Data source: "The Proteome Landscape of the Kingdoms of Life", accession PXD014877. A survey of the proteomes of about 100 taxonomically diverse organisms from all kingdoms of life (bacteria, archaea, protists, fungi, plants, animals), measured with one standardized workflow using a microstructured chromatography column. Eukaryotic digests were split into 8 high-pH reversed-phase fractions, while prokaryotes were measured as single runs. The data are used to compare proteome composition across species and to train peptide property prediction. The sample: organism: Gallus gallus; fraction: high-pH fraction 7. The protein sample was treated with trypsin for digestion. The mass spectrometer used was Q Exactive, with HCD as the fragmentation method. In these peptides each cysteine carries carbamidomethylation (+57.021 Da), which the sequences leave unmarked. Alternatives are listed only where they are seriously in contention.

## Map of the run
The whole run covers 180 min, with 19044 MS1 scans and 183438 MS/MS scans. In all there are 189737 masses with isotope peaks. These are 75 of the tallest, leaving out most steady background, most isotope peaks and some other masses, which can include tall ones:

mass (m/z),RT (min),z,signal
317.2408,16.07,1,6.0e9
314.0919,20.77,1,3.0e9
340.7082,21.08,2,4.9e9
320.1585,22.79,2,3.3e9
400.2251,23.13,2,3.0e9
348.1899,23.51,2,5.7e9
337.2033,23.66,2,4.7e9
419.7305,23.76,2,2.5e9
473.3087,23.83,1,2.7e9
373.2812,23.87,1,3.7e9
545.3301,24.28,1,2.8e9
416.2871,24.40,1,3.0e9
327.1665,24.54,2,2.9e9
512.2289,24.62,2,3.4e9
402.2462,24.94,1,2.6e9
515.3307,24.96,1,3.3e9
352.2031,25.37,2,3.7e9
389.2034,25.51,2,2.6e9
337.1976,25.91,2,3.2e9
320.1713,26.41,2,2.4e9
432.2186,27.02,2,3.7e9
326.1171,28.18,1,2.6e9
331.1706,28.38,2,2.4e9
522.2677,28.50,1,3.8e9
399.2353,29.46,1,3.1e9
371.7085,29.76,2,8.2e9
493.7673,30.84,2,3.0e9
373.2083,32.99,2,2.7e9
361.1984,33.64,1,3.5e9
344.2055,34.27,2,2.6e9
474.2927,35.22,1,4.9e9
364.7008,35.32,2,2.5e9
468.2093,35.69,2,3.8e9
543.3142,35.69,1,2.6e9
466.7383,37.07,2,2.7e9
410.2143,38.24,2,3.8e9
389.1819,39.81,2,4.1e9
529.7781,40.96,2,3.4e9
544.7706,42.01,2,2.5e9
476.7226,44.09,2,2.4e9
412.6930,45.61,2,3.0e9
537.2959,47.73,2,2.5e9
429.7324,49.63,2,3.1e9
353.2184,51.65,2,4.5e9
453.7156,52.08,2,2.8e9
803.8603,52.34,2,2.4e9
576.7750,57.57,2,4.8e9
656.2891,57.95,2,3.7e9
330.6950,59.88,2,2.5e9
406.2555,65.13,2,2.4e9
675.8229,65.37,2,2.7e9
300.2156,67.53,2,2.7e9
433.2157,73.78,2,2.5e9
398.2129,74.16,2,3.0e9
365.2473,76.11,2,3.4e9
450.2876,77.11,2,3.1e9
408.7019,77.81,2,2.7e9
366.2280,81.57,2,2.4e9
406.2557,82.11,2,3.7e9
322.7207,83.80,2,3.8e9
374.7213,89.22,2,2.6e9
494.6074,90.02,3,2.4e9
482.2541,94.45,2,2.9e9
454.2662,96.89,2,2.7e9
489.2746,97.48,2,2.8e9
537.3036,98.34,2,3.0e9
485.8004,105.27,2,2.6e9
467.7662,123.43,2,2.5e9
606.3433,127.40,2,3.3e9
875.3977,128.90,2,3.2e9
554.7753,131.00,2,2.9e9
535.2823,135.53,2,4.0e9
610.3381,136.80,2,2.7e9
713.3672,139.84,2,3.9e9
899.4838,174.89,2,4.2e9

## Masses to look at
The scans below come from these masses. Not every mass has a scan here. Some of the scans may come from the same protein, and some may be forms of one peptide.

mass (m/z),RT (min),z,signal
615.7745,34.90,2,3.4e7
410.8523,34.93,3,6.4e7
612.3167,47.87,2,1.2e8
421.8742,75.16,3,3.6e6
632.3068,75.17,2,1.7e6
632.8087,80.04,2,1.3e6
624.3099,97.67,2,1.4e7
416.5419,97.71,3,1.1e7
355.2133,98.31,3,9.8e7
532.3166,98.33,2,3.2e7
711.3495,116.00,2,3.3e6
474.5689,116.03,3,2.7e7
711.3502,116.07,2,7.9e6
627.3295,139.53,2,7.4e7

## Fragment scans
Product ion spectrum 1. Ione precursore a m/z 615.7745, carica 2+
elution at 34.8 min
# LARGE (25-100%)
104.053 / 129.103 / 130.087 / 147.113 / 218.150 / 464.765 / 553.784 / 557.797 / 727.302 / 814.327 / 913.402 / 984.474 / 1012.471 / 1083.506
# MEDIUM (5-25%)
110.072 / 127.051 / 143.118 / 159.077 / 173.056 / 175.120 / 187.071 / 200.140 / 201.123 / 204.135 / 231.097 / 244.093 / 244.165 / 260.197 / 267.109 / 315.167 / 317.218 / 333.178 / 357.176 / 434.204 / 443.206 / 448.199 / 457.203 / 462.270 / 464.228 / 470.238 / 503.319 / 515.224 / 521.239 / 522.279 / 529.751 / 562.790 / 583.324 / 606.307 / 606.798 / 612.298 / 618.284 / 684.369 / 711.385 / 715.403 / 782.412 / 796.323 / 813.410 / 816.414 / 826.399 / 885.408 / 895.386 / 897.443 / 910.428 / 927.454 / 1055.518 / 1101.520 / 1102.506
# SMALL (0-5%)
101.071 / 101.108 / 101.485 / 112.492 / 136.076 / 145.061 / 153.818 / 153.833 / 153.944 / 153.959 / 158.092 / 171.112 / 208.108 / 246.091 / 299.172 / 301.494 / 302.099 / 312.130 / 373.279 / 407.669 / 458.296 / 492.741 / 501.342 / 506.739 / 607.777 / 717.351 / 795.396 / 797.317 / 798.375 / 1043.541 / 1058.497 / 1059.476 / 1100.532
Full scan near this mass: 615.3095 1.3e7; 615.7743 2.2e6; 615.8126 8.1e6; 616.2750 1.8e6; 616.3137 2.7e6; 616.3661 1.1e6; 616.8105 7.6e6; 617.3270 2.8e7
Possible identities:
1) GDMNETLHEGK, probability 0.99
Annotated peaks:
- y1, 147.113
- y2, 204.135
- y3, 333.178
- y4, 470.238
- y5, 583.324
- y6, 684.369
- y7, 813.410
- y8, 927.454
- y8++, 464.228
- y9, 1058.497
- y9++, 529.751
- b2, 173.056
- y1-H2O, 129.103
- y1-NH3, 130.087
- y3-H2O, 315.167
- y7-H2O, 795.396
- y8-NH3, 910.428
- y9-NH3++, 521.239
- a2, 145.061
- Imm-K, 101.108
- Imm-M, 104.053
- Imm-H, 110.072

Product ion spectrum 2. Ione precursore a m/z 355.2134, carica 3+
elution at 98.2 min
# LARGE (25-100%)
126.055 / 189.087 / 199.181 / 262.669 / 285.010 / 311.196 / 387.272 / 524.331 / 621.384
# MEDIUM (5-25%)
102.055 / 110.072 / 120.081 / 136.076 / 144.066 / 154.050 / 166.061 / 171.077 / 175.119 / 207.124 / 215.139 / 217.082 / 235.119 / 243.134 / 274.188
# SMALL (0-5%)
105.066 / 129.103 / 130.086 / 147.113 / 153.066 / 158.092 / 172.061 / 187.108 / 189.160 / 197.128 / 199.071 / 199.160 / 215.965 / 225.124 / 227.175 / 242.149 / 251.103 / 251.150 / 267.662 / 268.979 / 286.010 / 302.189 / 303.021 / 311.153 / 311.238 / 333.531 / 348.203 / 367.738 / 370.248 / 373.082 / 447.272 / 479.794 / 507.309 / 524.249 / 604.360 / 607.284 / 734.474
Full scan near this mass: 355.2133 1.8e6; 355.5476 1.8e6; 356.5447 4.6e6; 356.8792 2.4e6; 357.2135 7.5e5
Possible identities:
1) SELIPHLVR, probability 0.99
Annotated peaks:
- y1, 175.119
- y2, 274.188
- y3, 387.272
- y4, 524.331
- y4++, 262.669
- y5, 621.384
- y5++, 311.196
- y6, 734.474
- y6++, 367.738
- b2, 217.082
- y1-NH3, 158.092
- y3-NH3, 370.248
- y4-NH3, 507.309
- y5-NH3, 604.360
- y8-H2O++, 479.794
- b2-H2O, 199.071
- a2, 189.087
- LI-CO internal, 199.181
- PH-CO internal, 207.124
- EL-CO internal, 215.139
- EL-H2O internal, 225.124
- LI internal, 227.175
- PH internal, 235.119
- EL internal, 243.134
- HL internal, 251.150
- IPH internal, 348.203
- PHLV internal, 447.272
- Imm-E, 102.055
- Imm-H, 110.072

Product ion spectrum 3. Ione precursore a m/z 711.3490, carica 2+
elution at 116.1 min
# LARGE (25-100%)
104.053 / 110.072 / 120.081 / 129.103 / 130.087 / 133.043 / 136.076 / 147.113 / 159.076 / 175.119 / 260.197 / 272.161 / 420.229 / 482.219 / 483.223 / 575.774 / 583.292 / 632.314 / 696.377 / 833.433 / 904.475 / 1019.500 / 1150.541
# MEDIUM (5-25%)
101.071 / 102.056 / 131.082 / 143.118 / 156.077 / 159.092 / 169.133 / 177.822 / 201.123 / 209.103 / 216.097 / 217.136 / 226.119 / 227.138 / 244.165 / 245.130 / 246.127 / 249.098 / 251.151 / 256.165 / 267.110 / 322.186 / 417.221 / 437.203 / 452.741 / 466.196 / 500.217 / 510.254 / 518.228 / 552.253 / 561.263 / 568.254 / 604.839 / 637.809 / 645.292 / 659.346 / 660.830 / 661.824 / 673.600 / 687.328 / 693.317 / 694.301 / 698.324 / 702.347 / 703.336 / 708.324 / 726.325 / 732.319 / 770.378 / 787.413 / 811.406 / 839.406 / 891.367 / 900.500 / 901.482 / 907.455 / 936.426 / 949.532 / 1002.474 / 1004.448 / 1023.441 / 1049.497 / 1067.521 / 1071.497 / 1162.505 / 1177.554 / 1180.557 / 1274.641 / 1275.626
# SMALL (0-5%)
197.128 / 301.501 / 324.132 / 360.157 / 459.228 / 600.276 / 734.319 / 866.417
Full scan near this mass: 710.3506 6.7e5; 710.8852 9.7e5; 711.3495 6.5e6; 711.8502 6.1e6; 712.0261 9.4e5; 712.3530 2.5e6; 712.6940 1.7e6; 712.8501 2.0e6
Possible identities:
1) TGLMDAHLYCLK, probability 0.99
Annotated peaks:
- y1, 147.113
- y2, 260.197
- y3, 420.229
- y4, 583.292
- y5, 696.377
- y6, 833.433
- y6++, 417.221
- y7, 904.475
- y7++, 452.741
- y8, 1019.500
- y8++, 510.254
- y9, 1150.541
- y9++, 575.774
- y10++, 632.314
- y11++, 660.830
- b2, 159.076
- b3, 272.161
- b5, 518.228
- b7, 726.325
- b8, 839.406
- b9, 1002.474
- b10, 1162.505
- y1-H2O, 129.103
- y1-NH3, 130.087
- b5-H2O, 500.217
- a2, 131.082
- a3, 244.165
- parent-H2O++, 702.347
- AH internal, 209.103
- LM-CO internal, 217.136
- LM internal, 245.130
- HL internal, 251.151
- AHL internal, 322.186
- DAH internal, 324.132
- LMD internal, 360.157
- Imm-M, 104.053
- Imm-H, 110.072
- Imm-C(cam), 133.043
- Imm-Y, 136.076

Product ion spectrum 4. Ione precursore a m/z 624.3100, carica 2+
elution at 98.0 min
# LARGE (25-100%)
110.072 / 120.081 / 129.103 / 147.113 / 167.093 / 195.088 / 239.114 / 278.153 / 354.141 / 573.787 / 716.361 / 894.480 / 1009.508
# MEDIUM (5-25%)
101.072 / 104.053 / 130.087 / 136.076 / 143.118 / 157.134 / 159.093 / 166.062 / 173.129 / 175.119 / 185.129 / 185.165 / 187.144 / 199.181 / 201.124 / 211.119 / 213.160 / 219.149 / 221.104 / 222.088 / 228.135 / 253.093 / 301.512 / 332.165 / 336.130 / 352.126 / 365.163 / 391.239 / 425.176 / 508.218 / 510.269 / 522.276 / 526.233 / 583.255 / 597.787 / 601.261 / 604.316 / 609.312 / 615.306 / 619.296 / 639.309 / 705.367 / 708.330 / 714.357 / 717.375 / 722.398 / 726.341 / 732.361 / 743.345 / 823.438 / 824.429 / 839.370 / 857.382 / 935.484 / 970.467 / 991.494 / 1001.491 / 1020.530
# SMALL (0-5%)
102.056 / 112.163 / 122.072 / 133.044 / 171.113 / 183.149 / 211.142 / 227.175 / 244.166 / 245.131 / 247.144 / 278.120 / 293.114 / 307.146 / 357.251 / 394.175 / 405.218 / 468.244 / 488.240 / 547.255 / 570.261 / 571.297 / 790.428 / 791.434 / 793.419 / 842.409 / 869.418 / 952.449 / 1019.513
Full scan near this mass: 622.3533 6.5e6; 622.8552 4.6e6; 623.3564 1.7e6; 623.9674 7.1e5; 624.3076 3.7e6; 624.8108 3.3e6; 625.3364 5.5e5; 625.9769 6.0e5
Possible identities:
1) THDATLSMLMK, probability 0.99
Annotated peaks:
- y1, 147.113
- y2, 278.153
- y3, 391.239
- y4, 522.276
- y5, 609.312
- y6, 722.398
- y7, 823.438
- y8, 894.480
- y9, 1009.508
- y10++, 573.787
- b2, 239.114
- b3, 354.141
- b4, 425.176
- b5, 526.233
- b6, 639.309
- b7, 726.341
- b8, 857.382
- b9, 970.467
- y1-H2O, 129.103
- y1-NH3, 130.087
- y6-NH3, 705.367
- y9-H2O, 991.494
- b2-H2O, 221.104
- b3-H2O, 336.130
- b5-H2O, 508.218
- b7-H2O, 708.330
- b8-H2O, 839.370
- b9-H2O, 952.449
- a2, 211.119
- parent-H2O++, 615.306
- LS-CO internal, 173.129
- LS internal, 201.124
- ML internal, 245.131
- HD internal, 253.093
- LSM internal, 332.165
- Imm-M, 104.053
- Imm-H, 110.072

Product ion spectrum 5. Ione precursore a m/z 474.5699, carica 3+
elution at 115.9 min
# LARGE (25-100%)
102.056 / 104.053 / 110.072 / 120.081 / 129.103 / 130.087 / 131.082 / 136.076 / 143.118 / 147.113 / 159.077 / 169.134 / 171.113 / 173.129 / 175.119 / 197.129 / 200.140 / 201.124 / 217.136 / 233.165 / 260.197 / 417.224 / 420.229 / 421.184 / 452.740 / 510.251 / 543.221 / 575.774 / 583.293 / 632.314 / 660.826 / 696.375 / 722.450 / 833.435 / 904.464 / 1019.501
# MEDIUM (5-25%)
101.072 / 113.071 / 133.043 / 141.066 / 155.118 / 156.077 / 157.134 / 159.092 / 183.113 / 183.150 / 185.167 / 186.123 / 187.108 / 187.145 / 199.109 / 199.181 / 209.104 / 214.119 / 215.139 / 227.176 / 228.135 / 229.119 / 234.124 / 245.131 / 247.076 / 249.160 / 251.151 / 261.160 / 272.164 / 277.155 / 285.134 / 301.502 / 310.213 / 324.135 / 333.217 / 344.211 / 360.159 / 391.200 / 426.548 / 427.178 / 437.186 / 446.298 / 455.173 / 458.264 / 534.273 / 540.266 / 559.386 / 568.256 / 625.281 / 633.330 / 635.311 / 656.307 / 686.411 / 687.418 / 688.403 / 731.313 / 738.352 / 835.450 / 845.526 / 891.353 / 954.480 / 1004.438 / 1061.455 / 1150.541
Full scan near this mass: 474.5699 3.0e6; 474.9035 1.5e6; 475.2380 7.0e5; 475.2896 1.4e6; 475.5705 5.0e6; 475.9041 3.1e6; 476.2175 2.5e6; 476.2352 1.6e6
The same neutral mass as scan 3, in a different charge state and at about the same time. Recurring here: scan 3's y7, y7++, y8, y8++, y9, y9++, y10++ and y11++.
Possible identities:
1) TGLMDAHLYCLK, probability 0.99
Annotated peaks:
- y1, 147.113
- y2, 260.197
- y3, 420.229
- y4, 583.293
- y5, 696.375
- y6, 833.435
- y6++, 417.224
- y7, 904.464
- y7++, 452.740
- y8, 1019.501
- y8++, 510.251
- y9, 1150.541
- y9++, 575.774
- y10++, 632.314
- y11++, 660.826
- b2, 159.077
- b3, 272.164
- y1-H2O, 129.103
- y1-NH3, 130.087
- b2-H2O, 141.066
- a2, 131.082
- GL-CO internal, 143.118
- GL internal, 171.113
- AH internal, 209.104
- LM-CO internal, 217.136
- LM internal, 245.131
- MD internal, 247.076
- LY-CO internal, 249.160
- HL internal, 251.151
- LY internal, 277.155
- LMD internal, 360.159
- LYC internal, 437.186
- MDAH internal, 455.173
- Imm-M, 104.053
- Imm-H, 110.072
- Imm-C(cam), 133.043
- Imm-Y, 136.076

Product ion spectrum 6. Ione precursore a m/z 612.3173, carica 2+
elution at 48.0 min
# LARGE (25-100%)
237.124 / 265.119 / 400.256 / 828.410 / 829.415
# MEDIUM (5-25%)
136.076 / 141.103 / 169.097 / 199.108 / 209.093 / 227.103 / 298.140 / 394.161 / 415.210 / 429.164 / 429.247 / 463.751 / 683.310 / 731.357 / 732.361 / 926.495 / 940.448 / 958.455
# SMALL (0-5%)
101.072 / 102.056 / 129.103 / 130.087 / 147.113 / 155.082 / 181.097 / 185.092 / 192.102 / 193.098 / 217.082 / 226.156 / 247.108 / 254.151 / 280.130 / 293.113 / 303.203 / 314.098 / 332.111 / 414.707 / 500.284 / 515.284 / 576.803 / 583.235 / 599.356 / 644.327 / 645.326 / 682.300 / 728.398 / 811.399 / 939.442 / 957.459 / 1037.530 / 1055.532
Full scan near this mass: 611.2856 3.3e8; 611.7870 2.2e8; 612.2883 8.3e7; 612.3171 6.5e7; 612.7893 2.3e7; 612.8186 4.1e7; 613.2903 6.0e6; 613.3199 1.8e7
Possible identities:
1) APEPTEVAPGQK, probability 0.99
Annotated peaks:
- y1, 147.113
- y4, 429.247
- y5, 500.284
- y6, 599.356
- y7, 728.398
- y9, 926.495
- y9++, 463.751
- y10, 1055.532
- y11++, 576.803
- b2, 169.097
- b3, 298.140
- y1-H2O, 129.103
- y1-NH3, 130.087
- y10-H2O, 1037.530
- b3-H2O, 280.130
- a2, 141.103
- Imm-Q, 101.072
- Imm-E, 102.056
Probable co-eluting peptide: TYEPSEDPGVK, charge 2, m/z 611.29; its peaks: b2 265.119, y3 303.203, b3 394.161, y4 400.256, y5 515.284, y6 644.327, y7 731.357, y8 828.410, y9 957.459

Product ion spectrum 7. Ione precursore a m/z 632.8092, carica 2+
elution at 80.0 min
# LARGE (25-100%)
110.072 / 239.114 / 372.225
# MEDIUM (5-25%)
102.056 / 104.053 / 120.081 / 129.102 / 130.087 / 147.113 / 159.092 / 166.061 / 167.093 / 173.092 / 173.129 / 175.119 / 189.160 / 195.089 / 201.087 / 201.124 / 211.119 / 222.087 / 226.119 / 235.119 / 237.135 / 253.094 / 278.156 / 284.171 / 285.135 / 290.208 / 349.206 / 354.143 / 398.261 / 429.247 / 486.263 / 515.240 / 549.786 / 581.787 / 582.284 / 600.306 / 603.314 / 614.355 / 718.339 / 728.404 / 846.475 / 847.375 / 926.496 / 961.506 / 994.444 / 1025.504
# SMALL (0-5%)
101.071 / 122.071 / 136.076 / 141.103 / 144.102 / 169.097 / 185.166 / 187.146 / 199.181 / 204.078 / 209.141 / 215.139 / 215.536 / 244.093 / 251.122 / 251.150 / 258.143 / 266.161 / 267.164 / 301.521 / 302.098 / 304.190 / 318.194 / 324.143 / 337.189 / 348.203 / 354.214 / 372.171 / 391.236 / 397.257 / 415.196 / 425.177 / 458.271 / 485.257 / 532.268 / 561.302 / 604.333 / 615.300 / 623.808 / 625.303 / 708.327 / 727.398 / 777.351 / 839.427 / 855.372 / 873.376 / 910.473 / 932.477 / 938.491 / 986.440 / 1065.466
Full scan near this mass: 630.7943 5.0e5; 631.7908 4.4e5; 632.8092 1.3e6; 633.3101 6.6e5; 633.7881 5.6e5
Possible identities:
1) THDATLSM[+15.9949]LMK via the M+1 peak, probability 0.99
Annotated peaks:
- y1, 147.113
- y2, 278.156
- y3, 391.236
- y5, 625.303
- y7, 839.427
- y8, 910.473
- y9, 1025.504
- y10++, 581.787
- b2, 239.114
- b3, 354.143
- b4, 425.177
- b8, 873.376
- y1-H2O, 129.102
- y1-NH3, 130.087
- y8-CH4SO, 846.475
- y9-CH4SO, 961.506
- y10-CH4SO++, 549.786
- b7-H2O, 708.327
- b8-H2O, 855.372
- a2, 211.119
- parent-CH4SO++, 600.306
- Imm-M, 104.053
- Imm-H, 110.072
- y10++ isotope, 582.284

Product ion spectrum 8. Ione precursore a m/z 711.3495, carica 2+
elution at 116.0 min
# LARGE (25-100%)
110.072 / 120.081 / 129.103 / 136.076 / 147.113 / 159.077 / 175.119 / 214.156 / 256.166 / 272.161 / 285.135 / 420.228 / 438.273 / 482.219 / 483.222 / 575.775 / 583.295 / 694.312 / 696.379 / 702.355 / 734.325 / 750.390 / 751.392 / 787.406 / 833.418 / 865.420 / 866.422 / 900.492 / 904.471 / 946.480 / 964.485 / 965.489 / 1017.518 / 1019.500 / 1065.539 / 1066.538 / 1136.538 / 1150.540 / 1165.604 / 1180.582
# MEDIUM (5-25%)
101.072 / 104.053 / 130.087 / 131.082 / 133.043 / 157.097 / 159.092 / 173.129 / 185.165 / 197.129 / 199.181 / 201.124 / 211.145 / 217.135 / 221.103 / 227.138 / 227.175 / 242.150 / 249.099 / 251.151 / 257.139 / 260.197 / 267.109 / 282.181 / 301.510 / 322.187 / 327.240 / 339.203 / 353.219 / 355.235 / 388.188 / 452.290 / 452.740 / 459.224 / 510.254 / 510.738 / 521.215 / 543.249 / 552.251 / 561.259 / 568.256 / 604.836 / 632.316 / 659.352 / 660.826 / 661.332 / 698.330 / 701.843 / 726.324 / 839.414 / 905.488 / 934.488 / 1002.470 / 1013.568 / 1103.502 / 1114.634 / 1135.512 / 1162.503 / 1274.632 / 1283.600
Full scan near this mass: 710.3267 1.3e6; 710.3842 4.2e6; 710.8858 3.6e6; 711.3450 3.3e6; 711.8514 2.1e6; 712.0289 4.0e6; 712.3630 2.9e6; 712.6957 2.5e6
The same precursor as scan 3 and at about the same time. The peaks in common include scan 3's y7, y7++, y8, y8++, y9, y9++, y10++ and y11++.
Possible identities:
1) TGLMDAHLYCLK, probability 0.99
Annotated peaks:
- y1, 147.113
- y2, 260.197
- y3, 420.228
- y4, 583.295
- y5, 696.379
- y7, 904.471
- y7++, 452.740
- y8, 1019.500
- y8++, 510.254
- y9, 1150.540
- y9++, 575.775
- y10++, 632.316
- y11++, 660.826
- b2, 159.077
- b3, 272.161
- b7, 726.324
- b8, 839.414
- b9, 1002.470
- b10, 1162.503
- y1-H2O, 129.103
- y1-NH3, 130.087
- a2, 131.082
- a7, 698.330
- AHL internal, 322.187
- Imm-M, 104.053
- Imm-H, 110.072
- Imm-C(cam), 133.043
- Imm-Y, 136.076
- y11++ isotope, 661.332
Probable co-eluting peptide: VGVVTVDGGGVSFAR, charge 2, m/z 710.39; its peaks: b2 157.097, y1 175.119, b3 256.166, b4 355.235, y8 750.390, y9 865.420, y10 964.485, y11 1065.539

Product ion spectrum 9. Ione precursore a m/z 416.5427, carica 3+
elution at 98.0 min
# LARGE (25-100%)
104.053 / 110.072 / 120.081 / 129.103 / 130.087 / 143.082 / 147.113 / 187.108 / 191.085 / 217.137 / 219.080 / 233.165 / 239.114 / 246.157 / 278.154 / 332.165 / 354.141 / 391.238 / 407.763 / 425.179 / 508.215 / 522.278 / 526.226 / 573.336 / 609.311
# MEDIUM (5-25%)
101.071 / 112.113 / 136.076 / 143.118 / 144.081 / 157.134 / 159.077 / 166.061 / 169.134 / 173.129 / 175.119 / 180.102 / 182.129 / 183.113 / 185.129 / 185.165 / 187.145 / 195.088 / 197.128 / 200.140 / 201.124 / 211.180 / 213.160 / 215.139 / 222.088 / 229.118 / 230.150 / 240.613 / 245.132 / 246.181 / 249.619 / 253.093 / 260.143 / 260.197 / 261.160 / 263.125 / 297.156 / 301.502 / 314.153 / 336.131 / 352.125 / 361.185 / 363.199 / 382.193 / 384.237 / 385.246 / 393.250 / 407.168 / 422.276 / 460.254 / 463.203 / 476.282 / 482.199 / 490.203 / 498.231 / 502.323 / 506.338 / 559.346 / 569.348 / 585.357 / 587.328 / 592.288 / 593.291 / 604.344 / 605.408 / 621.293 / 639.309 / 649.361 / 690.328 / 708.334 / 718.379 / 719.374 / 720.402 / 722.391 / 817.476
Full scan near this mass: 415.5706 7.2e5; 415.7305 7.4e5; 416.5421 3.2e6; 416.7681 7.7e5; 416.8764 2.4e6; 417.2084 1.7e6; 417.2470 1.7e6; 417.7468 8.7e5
The same neutral mass as scan 4, at another charge and at about the same time. The peaks in common include scan 4's b5, b6, y1, y2, y3, y4, y5 and y6.
Possible identities:
1) THDATLSMLMK, probability 0.99
Annotated peaks:
- y1, 147.113
- y2, 278.154
- y3, 391.238
- y4, 522.278
- y5, 609.311
- y6, 722.391
- b2, 239.114
- b3, 354.141
- b4, 425.179
- b5, 526.226
- b6, 639.309
- y1-H2O, 129.103
- y1-NH3, 130.087
- y2-H2O, 260.143
- y5-NH3, 592.288
- b3-H2O, 336.131
- b4-H2O, 407.168
- b5-H2O, 508.215
- b7-H2O, 708.334
- a5, 498.231
- LSM-H2O internal, 314.153
- LSM internal, 332.165
- SMLM internal, 463.203
- Imm-M, 104.053
- Imm-H, 110.072

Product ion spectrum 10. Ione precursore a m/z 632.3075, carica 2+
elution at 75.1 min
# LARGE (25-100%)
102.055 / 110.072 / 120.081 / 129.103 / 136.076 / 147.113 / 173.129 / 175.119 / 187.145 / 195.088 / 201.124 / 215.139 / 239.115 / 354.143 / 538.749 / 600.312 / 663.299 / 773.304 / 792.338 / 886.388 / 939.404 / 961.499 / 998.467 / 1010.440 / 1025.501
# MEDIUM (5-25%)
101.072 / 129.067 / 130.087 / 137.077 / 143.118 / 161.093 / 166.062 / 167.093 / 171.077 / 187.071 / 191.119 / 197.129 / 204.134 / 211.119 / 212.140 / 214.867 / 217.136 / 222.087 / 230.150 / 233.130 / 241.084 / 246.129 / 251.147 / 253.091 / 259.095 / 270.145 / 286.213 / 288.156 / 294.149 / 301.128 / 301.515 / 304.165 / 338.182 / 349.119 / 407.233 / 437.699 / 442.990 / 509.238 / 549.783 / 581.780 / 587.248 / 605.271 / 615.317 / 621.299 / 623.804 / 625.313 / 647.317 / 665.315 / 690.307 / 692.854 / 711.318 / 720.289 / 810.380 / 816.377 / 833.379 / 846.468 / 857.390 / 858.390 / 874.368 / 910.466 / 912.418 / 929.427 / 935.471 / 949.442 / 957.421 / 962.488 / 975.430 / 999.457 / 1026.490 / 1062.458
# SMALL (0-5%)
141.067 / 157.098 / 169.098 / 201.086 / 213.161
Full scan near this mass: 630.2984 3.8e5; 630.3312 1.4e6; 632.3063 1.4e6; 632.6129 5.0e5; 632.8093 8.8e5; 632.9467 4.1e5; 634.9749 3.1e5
Against scan 9, the neutral mass is about 15.99 Da heavier. The peaks in common include scan 9's b2, b3 and y1. Moved by the same mass: scan 9's y2 to 294.149, y3 to 407.233, y5 to 625.313.
Possible identities:
1) THDATLSMLM[+15.9949]K, probability 0.99
Annotated peaks:
- y1, 147.113
- y2, 294.149
- y3, 407.233
- y5, 625.313
- y8, 910.466
- y9, 1025.501
- y10++, 581.780
- b2, 239.115
- b3, 354.143
- b8, 857.390
- y1-H2O, 129.103
- y1-NH3, 130.087
- y2-CH4SO, 230.150
- y9-CH4SO, 961.499
- y10-CH4SO++, 549.783
- b6-H2O, 621.299
- a2, 211.119
- parent-CH4SO++, 600.312
- parent-NH3++, 623.804
- Imm-H, 110.072

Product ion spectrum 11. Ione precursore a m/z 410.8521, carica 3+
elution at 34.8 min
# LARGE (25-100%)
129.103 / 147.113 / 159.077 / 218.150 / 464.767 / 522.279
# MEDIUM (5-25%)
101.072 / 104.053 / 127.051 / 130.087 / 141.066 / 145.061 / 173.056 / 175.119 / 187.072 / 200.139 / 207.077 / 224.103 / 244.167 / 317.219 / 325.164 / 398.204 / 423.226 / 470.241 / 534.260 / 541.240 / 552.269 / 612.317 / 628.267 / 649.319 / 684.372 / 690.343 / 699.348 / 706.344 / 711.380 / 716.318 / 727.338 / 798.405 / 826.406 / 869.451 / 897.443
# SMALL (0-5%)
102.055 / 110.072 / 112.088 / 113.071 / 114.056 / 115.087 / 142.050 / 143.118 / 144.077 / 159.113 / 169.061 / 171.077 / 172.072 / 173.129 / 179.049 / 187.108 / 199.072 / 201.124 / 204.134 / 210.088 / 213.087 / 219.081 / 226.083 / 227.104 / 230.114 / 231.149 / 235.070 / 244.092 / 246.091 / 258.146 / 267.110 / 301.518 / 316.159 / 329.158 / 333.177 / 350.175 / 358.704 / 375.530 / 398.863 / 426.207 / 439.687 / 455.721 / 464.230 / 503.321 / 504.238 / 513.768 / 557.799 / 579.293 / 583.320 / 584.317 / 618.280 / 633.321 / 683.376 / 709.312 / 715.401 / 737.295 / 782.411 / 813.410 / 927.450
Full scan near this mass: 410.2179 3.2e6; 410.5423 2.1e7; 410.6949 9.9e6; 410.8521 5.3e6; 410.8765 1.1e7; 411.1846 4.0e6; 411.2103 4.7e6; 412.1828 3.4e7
Same neutral mass as scan 1, at another charge and at about the same time. Recurring here: scan 1's y2, y3, y4, y5, y6, y7, y8 and y8++.
Possible identities:
1) GDMNETLHEGK, probability 0.99
Annotated peaks:
- y1, 147.113
- y2, 204.134
- y3, 333.177
- y4, 470.241
- y5, 583.320
- y6, 684.372
- y7, 813.410
- y8, 927.450
- y8++, 464.230
- b2, 173.056
- y1-H2O, 129.103
- y1-NH3, 130.087
- y2-NH3, 187.108
- y7-H2O++, 398.204
- y8-NH3++, 455.721
- a2, 145.061
- Imm-E, 102.055
- Imm-M, 104.053
- Imm-H, 110.072

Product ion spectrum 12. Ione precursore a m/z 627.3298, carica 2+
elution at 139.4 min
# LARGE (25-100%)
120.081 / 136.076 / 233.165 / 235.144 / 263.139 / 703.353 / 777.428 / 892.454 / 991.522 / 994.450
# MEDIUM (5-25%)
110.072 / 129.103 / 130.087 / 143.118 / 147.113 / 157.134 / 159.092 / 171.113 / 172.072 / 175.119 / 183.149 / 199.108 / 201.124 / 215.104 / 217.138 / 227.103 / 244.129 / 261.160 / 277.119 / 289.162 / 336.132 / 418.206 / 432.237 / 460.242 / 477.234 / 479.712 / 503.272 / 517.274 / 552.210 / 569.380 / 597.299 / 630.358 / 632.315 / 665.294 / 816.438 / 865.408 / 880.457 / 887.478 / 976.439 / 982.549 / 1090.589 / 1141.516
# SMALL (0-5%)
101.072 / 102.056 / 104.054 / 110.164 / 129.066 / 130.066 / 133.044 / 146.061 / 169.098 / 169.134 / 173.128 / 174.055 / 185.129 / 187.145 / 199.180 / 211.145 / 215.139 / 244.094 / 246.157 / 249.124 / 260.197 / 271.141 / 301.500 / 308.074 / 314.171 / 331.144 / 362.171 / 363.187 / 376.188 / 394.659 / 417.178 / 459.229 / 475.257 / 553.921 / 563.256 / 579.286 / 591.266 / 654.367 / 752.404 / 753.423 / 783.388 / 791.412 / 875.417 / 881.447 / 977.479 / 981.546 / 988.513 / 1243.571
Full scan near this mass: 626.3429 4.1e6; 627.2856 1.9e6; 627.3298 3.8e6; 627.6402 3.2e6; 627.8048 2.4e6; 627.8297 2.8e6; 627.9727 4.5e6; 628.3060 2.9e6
Possible identities:
1) YVVDFLVENR, probability 0.99
Annotated peaks:
- y1, 175.119
- y2, 289.162
- y3, 418.206
- y4, 517.274
- y5, 630.358
- y6, 777.428
- y7, 892.454
- y8, 991.522
- y9, 1090.589
- b2, 263.139
- b4, 477.234
- b4-H2O, 459.229
- a2, 235.144
- VD internal, 215.104
- FL-CO internal, 233.165
- EN internal, 244.094
- FL internal, 261.160
- VVD internal, 314.171
- VDF internal, 362.171
- DFL internal, 376.188
- VDFL internal, 475.257
- Imm-E, 102.056
- Imm-F, 120.081
- Imm-Y, 136.076

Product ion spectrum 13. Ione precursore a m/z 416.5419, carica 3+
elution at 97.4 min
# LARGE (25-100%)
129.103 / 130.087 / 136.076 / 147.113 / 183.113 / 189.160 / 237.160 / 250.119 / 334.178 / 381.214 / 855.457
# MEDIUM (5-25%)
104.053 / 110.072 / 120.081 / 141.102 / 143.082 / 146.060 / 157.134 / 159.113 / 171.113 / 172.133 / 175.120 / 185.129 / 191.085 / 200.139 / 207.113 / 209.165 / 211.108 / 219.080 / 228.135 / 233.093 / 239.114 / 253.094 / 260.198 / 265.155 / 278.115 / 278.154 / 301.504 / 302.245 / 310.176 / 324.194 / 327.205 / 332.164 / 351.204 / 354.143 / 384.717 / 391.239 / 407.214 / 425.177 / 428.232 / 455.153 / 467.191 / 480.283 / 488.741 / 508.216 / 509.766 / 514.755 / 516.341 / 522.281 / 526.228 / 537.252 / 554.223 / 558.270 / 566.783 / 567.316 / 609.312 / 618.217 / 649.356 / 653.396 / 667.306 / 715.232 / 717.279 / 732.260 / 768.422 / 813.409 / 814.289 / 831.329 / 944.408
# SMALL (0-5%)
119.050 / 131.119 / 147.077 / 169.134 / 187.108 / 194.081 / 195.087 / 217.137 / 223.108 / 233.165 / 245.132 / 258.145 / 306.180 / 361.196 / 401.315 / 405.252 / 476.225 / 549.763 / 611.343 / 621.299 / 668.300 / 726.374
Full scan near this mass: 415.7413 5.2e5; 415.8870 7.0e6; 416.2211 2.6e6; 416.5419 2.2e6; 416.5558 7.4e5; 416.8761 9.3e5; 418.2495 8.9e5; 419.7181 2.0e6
Same neutral mass as scan 4, at another charge. Recurring here: that scan's b3, b4, b5, y1, y2, y3, y4 and y5.
Possible identities:
1) THDATLSMLMK, probability 0.99
Annotated peaks:
- y1, 147.113
- y2, 278.154
- y3, 391.239
- y4, 522.281
- y5, 609.312
- b2, 239.114
- b3, 354.143
- b4, 425.177
- b5, 526.228
- y1-H2O, 129.103
- y1-NH3, 130.087
- b5-H2O, 508.216
- b6-H2O, 621.299
- LSM internal, 332.164
- Imm-M, 104.053
- Imm-H, 110.072

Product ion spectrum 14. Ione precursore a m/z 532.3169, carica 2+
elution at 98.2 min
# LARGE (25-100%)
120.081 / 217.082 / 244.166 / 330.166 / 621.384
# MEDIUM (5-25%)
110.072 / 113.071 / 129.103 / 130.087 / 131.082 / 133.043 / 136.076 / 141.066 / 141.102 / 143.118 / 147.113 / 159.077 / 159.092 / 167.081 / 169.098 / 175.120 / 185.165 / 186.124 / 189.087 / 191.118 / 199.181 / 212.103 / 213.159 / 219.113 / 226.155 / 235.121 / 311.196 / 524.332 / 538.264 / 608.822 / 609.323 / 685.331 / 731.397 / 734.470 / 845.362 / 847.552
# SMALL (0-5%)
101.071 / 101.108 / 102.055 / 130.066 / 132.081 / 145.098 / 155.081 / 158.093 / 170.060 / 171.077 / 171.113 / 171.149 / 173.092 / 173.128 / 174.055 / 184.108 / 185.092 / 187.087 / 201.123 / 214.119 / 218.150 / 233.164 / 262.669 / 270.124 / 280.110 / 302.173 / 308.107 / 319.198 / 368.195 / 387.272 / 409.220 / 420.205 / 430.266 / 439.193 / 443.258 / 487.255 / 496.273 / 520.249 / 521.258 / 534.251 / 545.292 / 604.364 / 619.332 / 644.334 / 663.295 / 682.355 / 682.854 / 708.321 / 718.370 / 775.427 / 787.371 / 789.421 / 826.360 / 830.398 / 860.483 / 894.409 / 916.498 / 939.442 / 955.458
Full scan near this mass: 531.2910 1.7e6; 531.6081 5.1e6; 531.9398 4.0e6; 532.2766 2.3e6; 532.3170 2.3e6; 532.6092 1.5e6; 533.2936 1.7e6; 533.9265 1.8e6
The same neutral mass as scan 2, in a different charge state and at about the same time. Recurring here: that scan's b2, y1, y3, y4, y4++, y5, y5++ and y6.
Possible identities:
1) SELIPHLVR, probability 0.99
Annotated peaks:
- y1, 175.120
- y3, 387.272
- y4, 524.332
- y4++, 262.669
- y5, 621.384
- y5++, 311.196
- y6, 734.470
- y7, 847.552
- b2, 217.082
- b3, 330.166
- y1-NH3, 158.093
- a2, 189.087
- a3, 302.173
- Imm-E, 102.055
- Imm-H, 110.072

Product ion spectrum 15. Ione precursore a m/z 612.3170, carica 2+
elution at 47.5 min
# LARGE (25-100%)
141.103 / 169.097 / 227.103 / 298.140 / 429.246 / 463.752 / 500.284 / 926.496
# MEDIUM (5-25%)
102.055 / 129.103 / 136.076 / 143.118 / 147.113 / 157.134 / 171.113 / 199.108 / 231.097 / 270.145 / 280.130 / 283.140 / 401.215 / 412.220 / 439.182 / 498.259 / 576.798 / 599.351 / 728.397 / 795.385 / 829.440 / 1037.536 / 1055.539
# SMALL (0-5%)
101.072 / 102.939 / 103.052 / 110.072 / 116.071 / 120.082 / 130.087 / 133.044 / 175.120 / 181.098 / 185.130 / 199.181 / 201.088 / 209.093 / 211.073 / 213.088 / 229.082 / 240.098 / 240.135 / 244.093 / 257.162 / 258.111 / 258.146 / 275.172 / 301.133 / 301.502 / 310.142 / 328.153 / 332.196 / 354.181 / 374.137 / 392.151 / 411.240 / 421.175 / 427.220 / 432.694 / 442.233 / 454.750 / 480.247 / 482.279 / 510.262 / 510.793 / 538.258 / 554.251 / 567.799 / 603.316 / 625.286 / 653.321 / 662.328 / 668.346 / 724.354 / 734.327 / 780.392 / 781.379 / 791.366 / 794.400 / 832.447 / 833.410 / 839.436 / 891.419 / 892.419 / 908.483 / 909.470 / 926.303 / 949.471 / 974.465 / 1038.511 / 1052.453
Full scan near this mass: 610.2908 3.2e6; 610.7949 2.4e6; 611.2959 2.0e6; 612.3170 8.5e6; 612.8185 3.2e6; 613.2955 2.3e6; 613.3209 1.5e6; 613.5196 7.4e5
The same precursor as scan 6. Recurring here: scan 6's y4, y5, y6, y7, y9, y9++, y10 and y11++.
Possible identities:
1) APEPTEVAPGQK, probability 0.99
Annotated peaks:
- y1, 147.113
- y2, 275.172
- y3, 332.196
- y4, 429.246
- y5, 500.284
- y6, 599.351
- y7, 728.397
- y8, 829.440
- y9, 926.496
- y9++, 463.752
- y10, 1055.539
- y11++, 576.798
- b2, 169.097
- b3, 298.140
- b6, 625.286
- b7, 724.354
- b8, 795.385
- b10, 949.471
- y1-H2O, 129.103
- y1-NH3, 130.087
- y2-H2O, 257.162
- y2-NH3, 258.146
- y4-NH3, 412.220
- y9-H2O, 908.483
- y9-NH3, 909.470
- y9-H2O++, 454.750
- y10-H2O, 1037.536
- y10-NH3, 1038.511
- y11-H2O++, 567.799
- b3-H2O, 280.130
- a2, 141.103
- a3, 270.145
- parent-H2O++, 603.316
- VA-CO internal, 143.118
- VA internal, 171.113
- PT-H2O internal, 181.098
- PT internal, 199.108
- PE-H2O internal, 209.093
- TE-H2O internal, 213.088
- PE internal, 227.103
- TE internal, 231.097
- PGQ internal, 283.140
- EPT-H2O internal, 310.142
- EPT internal, 328.153
- APGQ internal, 354.181
- PTEV internal, 427.220
- PTEVA internal, 498.259
- PEPTE internal, 554.251
- Imm-Q, 101.072
- Imm-E, 102.055

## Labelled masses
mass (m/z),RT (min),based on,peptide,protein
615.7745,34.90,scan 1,GDMNETLHEGK,EIF2B3
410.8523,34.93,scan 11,GDMNETLHEGK,EIF2B3
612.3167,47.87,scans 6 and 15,APEPTEVAPGQK,EIF2B3
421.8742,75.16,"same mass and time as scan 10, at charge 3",THDATLSMLM[+15.9949]K,EIF2B3
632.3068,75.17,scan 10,THDATLSMLM[+15.9949]K,EIF2B3
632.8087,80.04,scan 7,THDATLSM[+15.9949]LMK via the M+1 peak,EIF2B3
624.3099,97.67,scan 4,THDATLSMLMK,EIF2B3
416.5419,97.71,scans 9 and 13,THDATLSMLMK,EIF2B3
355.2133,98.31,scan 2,SELIPHLVR,EIF2B3
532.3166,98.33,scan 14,SELIPHLVR,EIF2B3
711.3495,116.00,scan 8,TGLMDAHLYCLK,EIF2B3
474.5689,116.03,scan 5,TGLMDAHLYCLK,EIF2B3
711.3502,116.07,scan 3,TGLMDAHLYCLK,EIF2B3
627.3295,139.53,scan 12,YVVDFLVENR,EIF2B3

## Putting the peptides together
- Scans 1, 2, 3, 4, 5, 6, 7, 8, 9, 10, 11, 12, 13, 14 and 15: 6 peptides of Translation initiation factor eIF2B subunit gamma (EIF2B3, A0A8V1A9P4). These scans cover residues 164-174, 176-187, 238-249, 251-260, 267-275 and 330-340 of its 495 residues.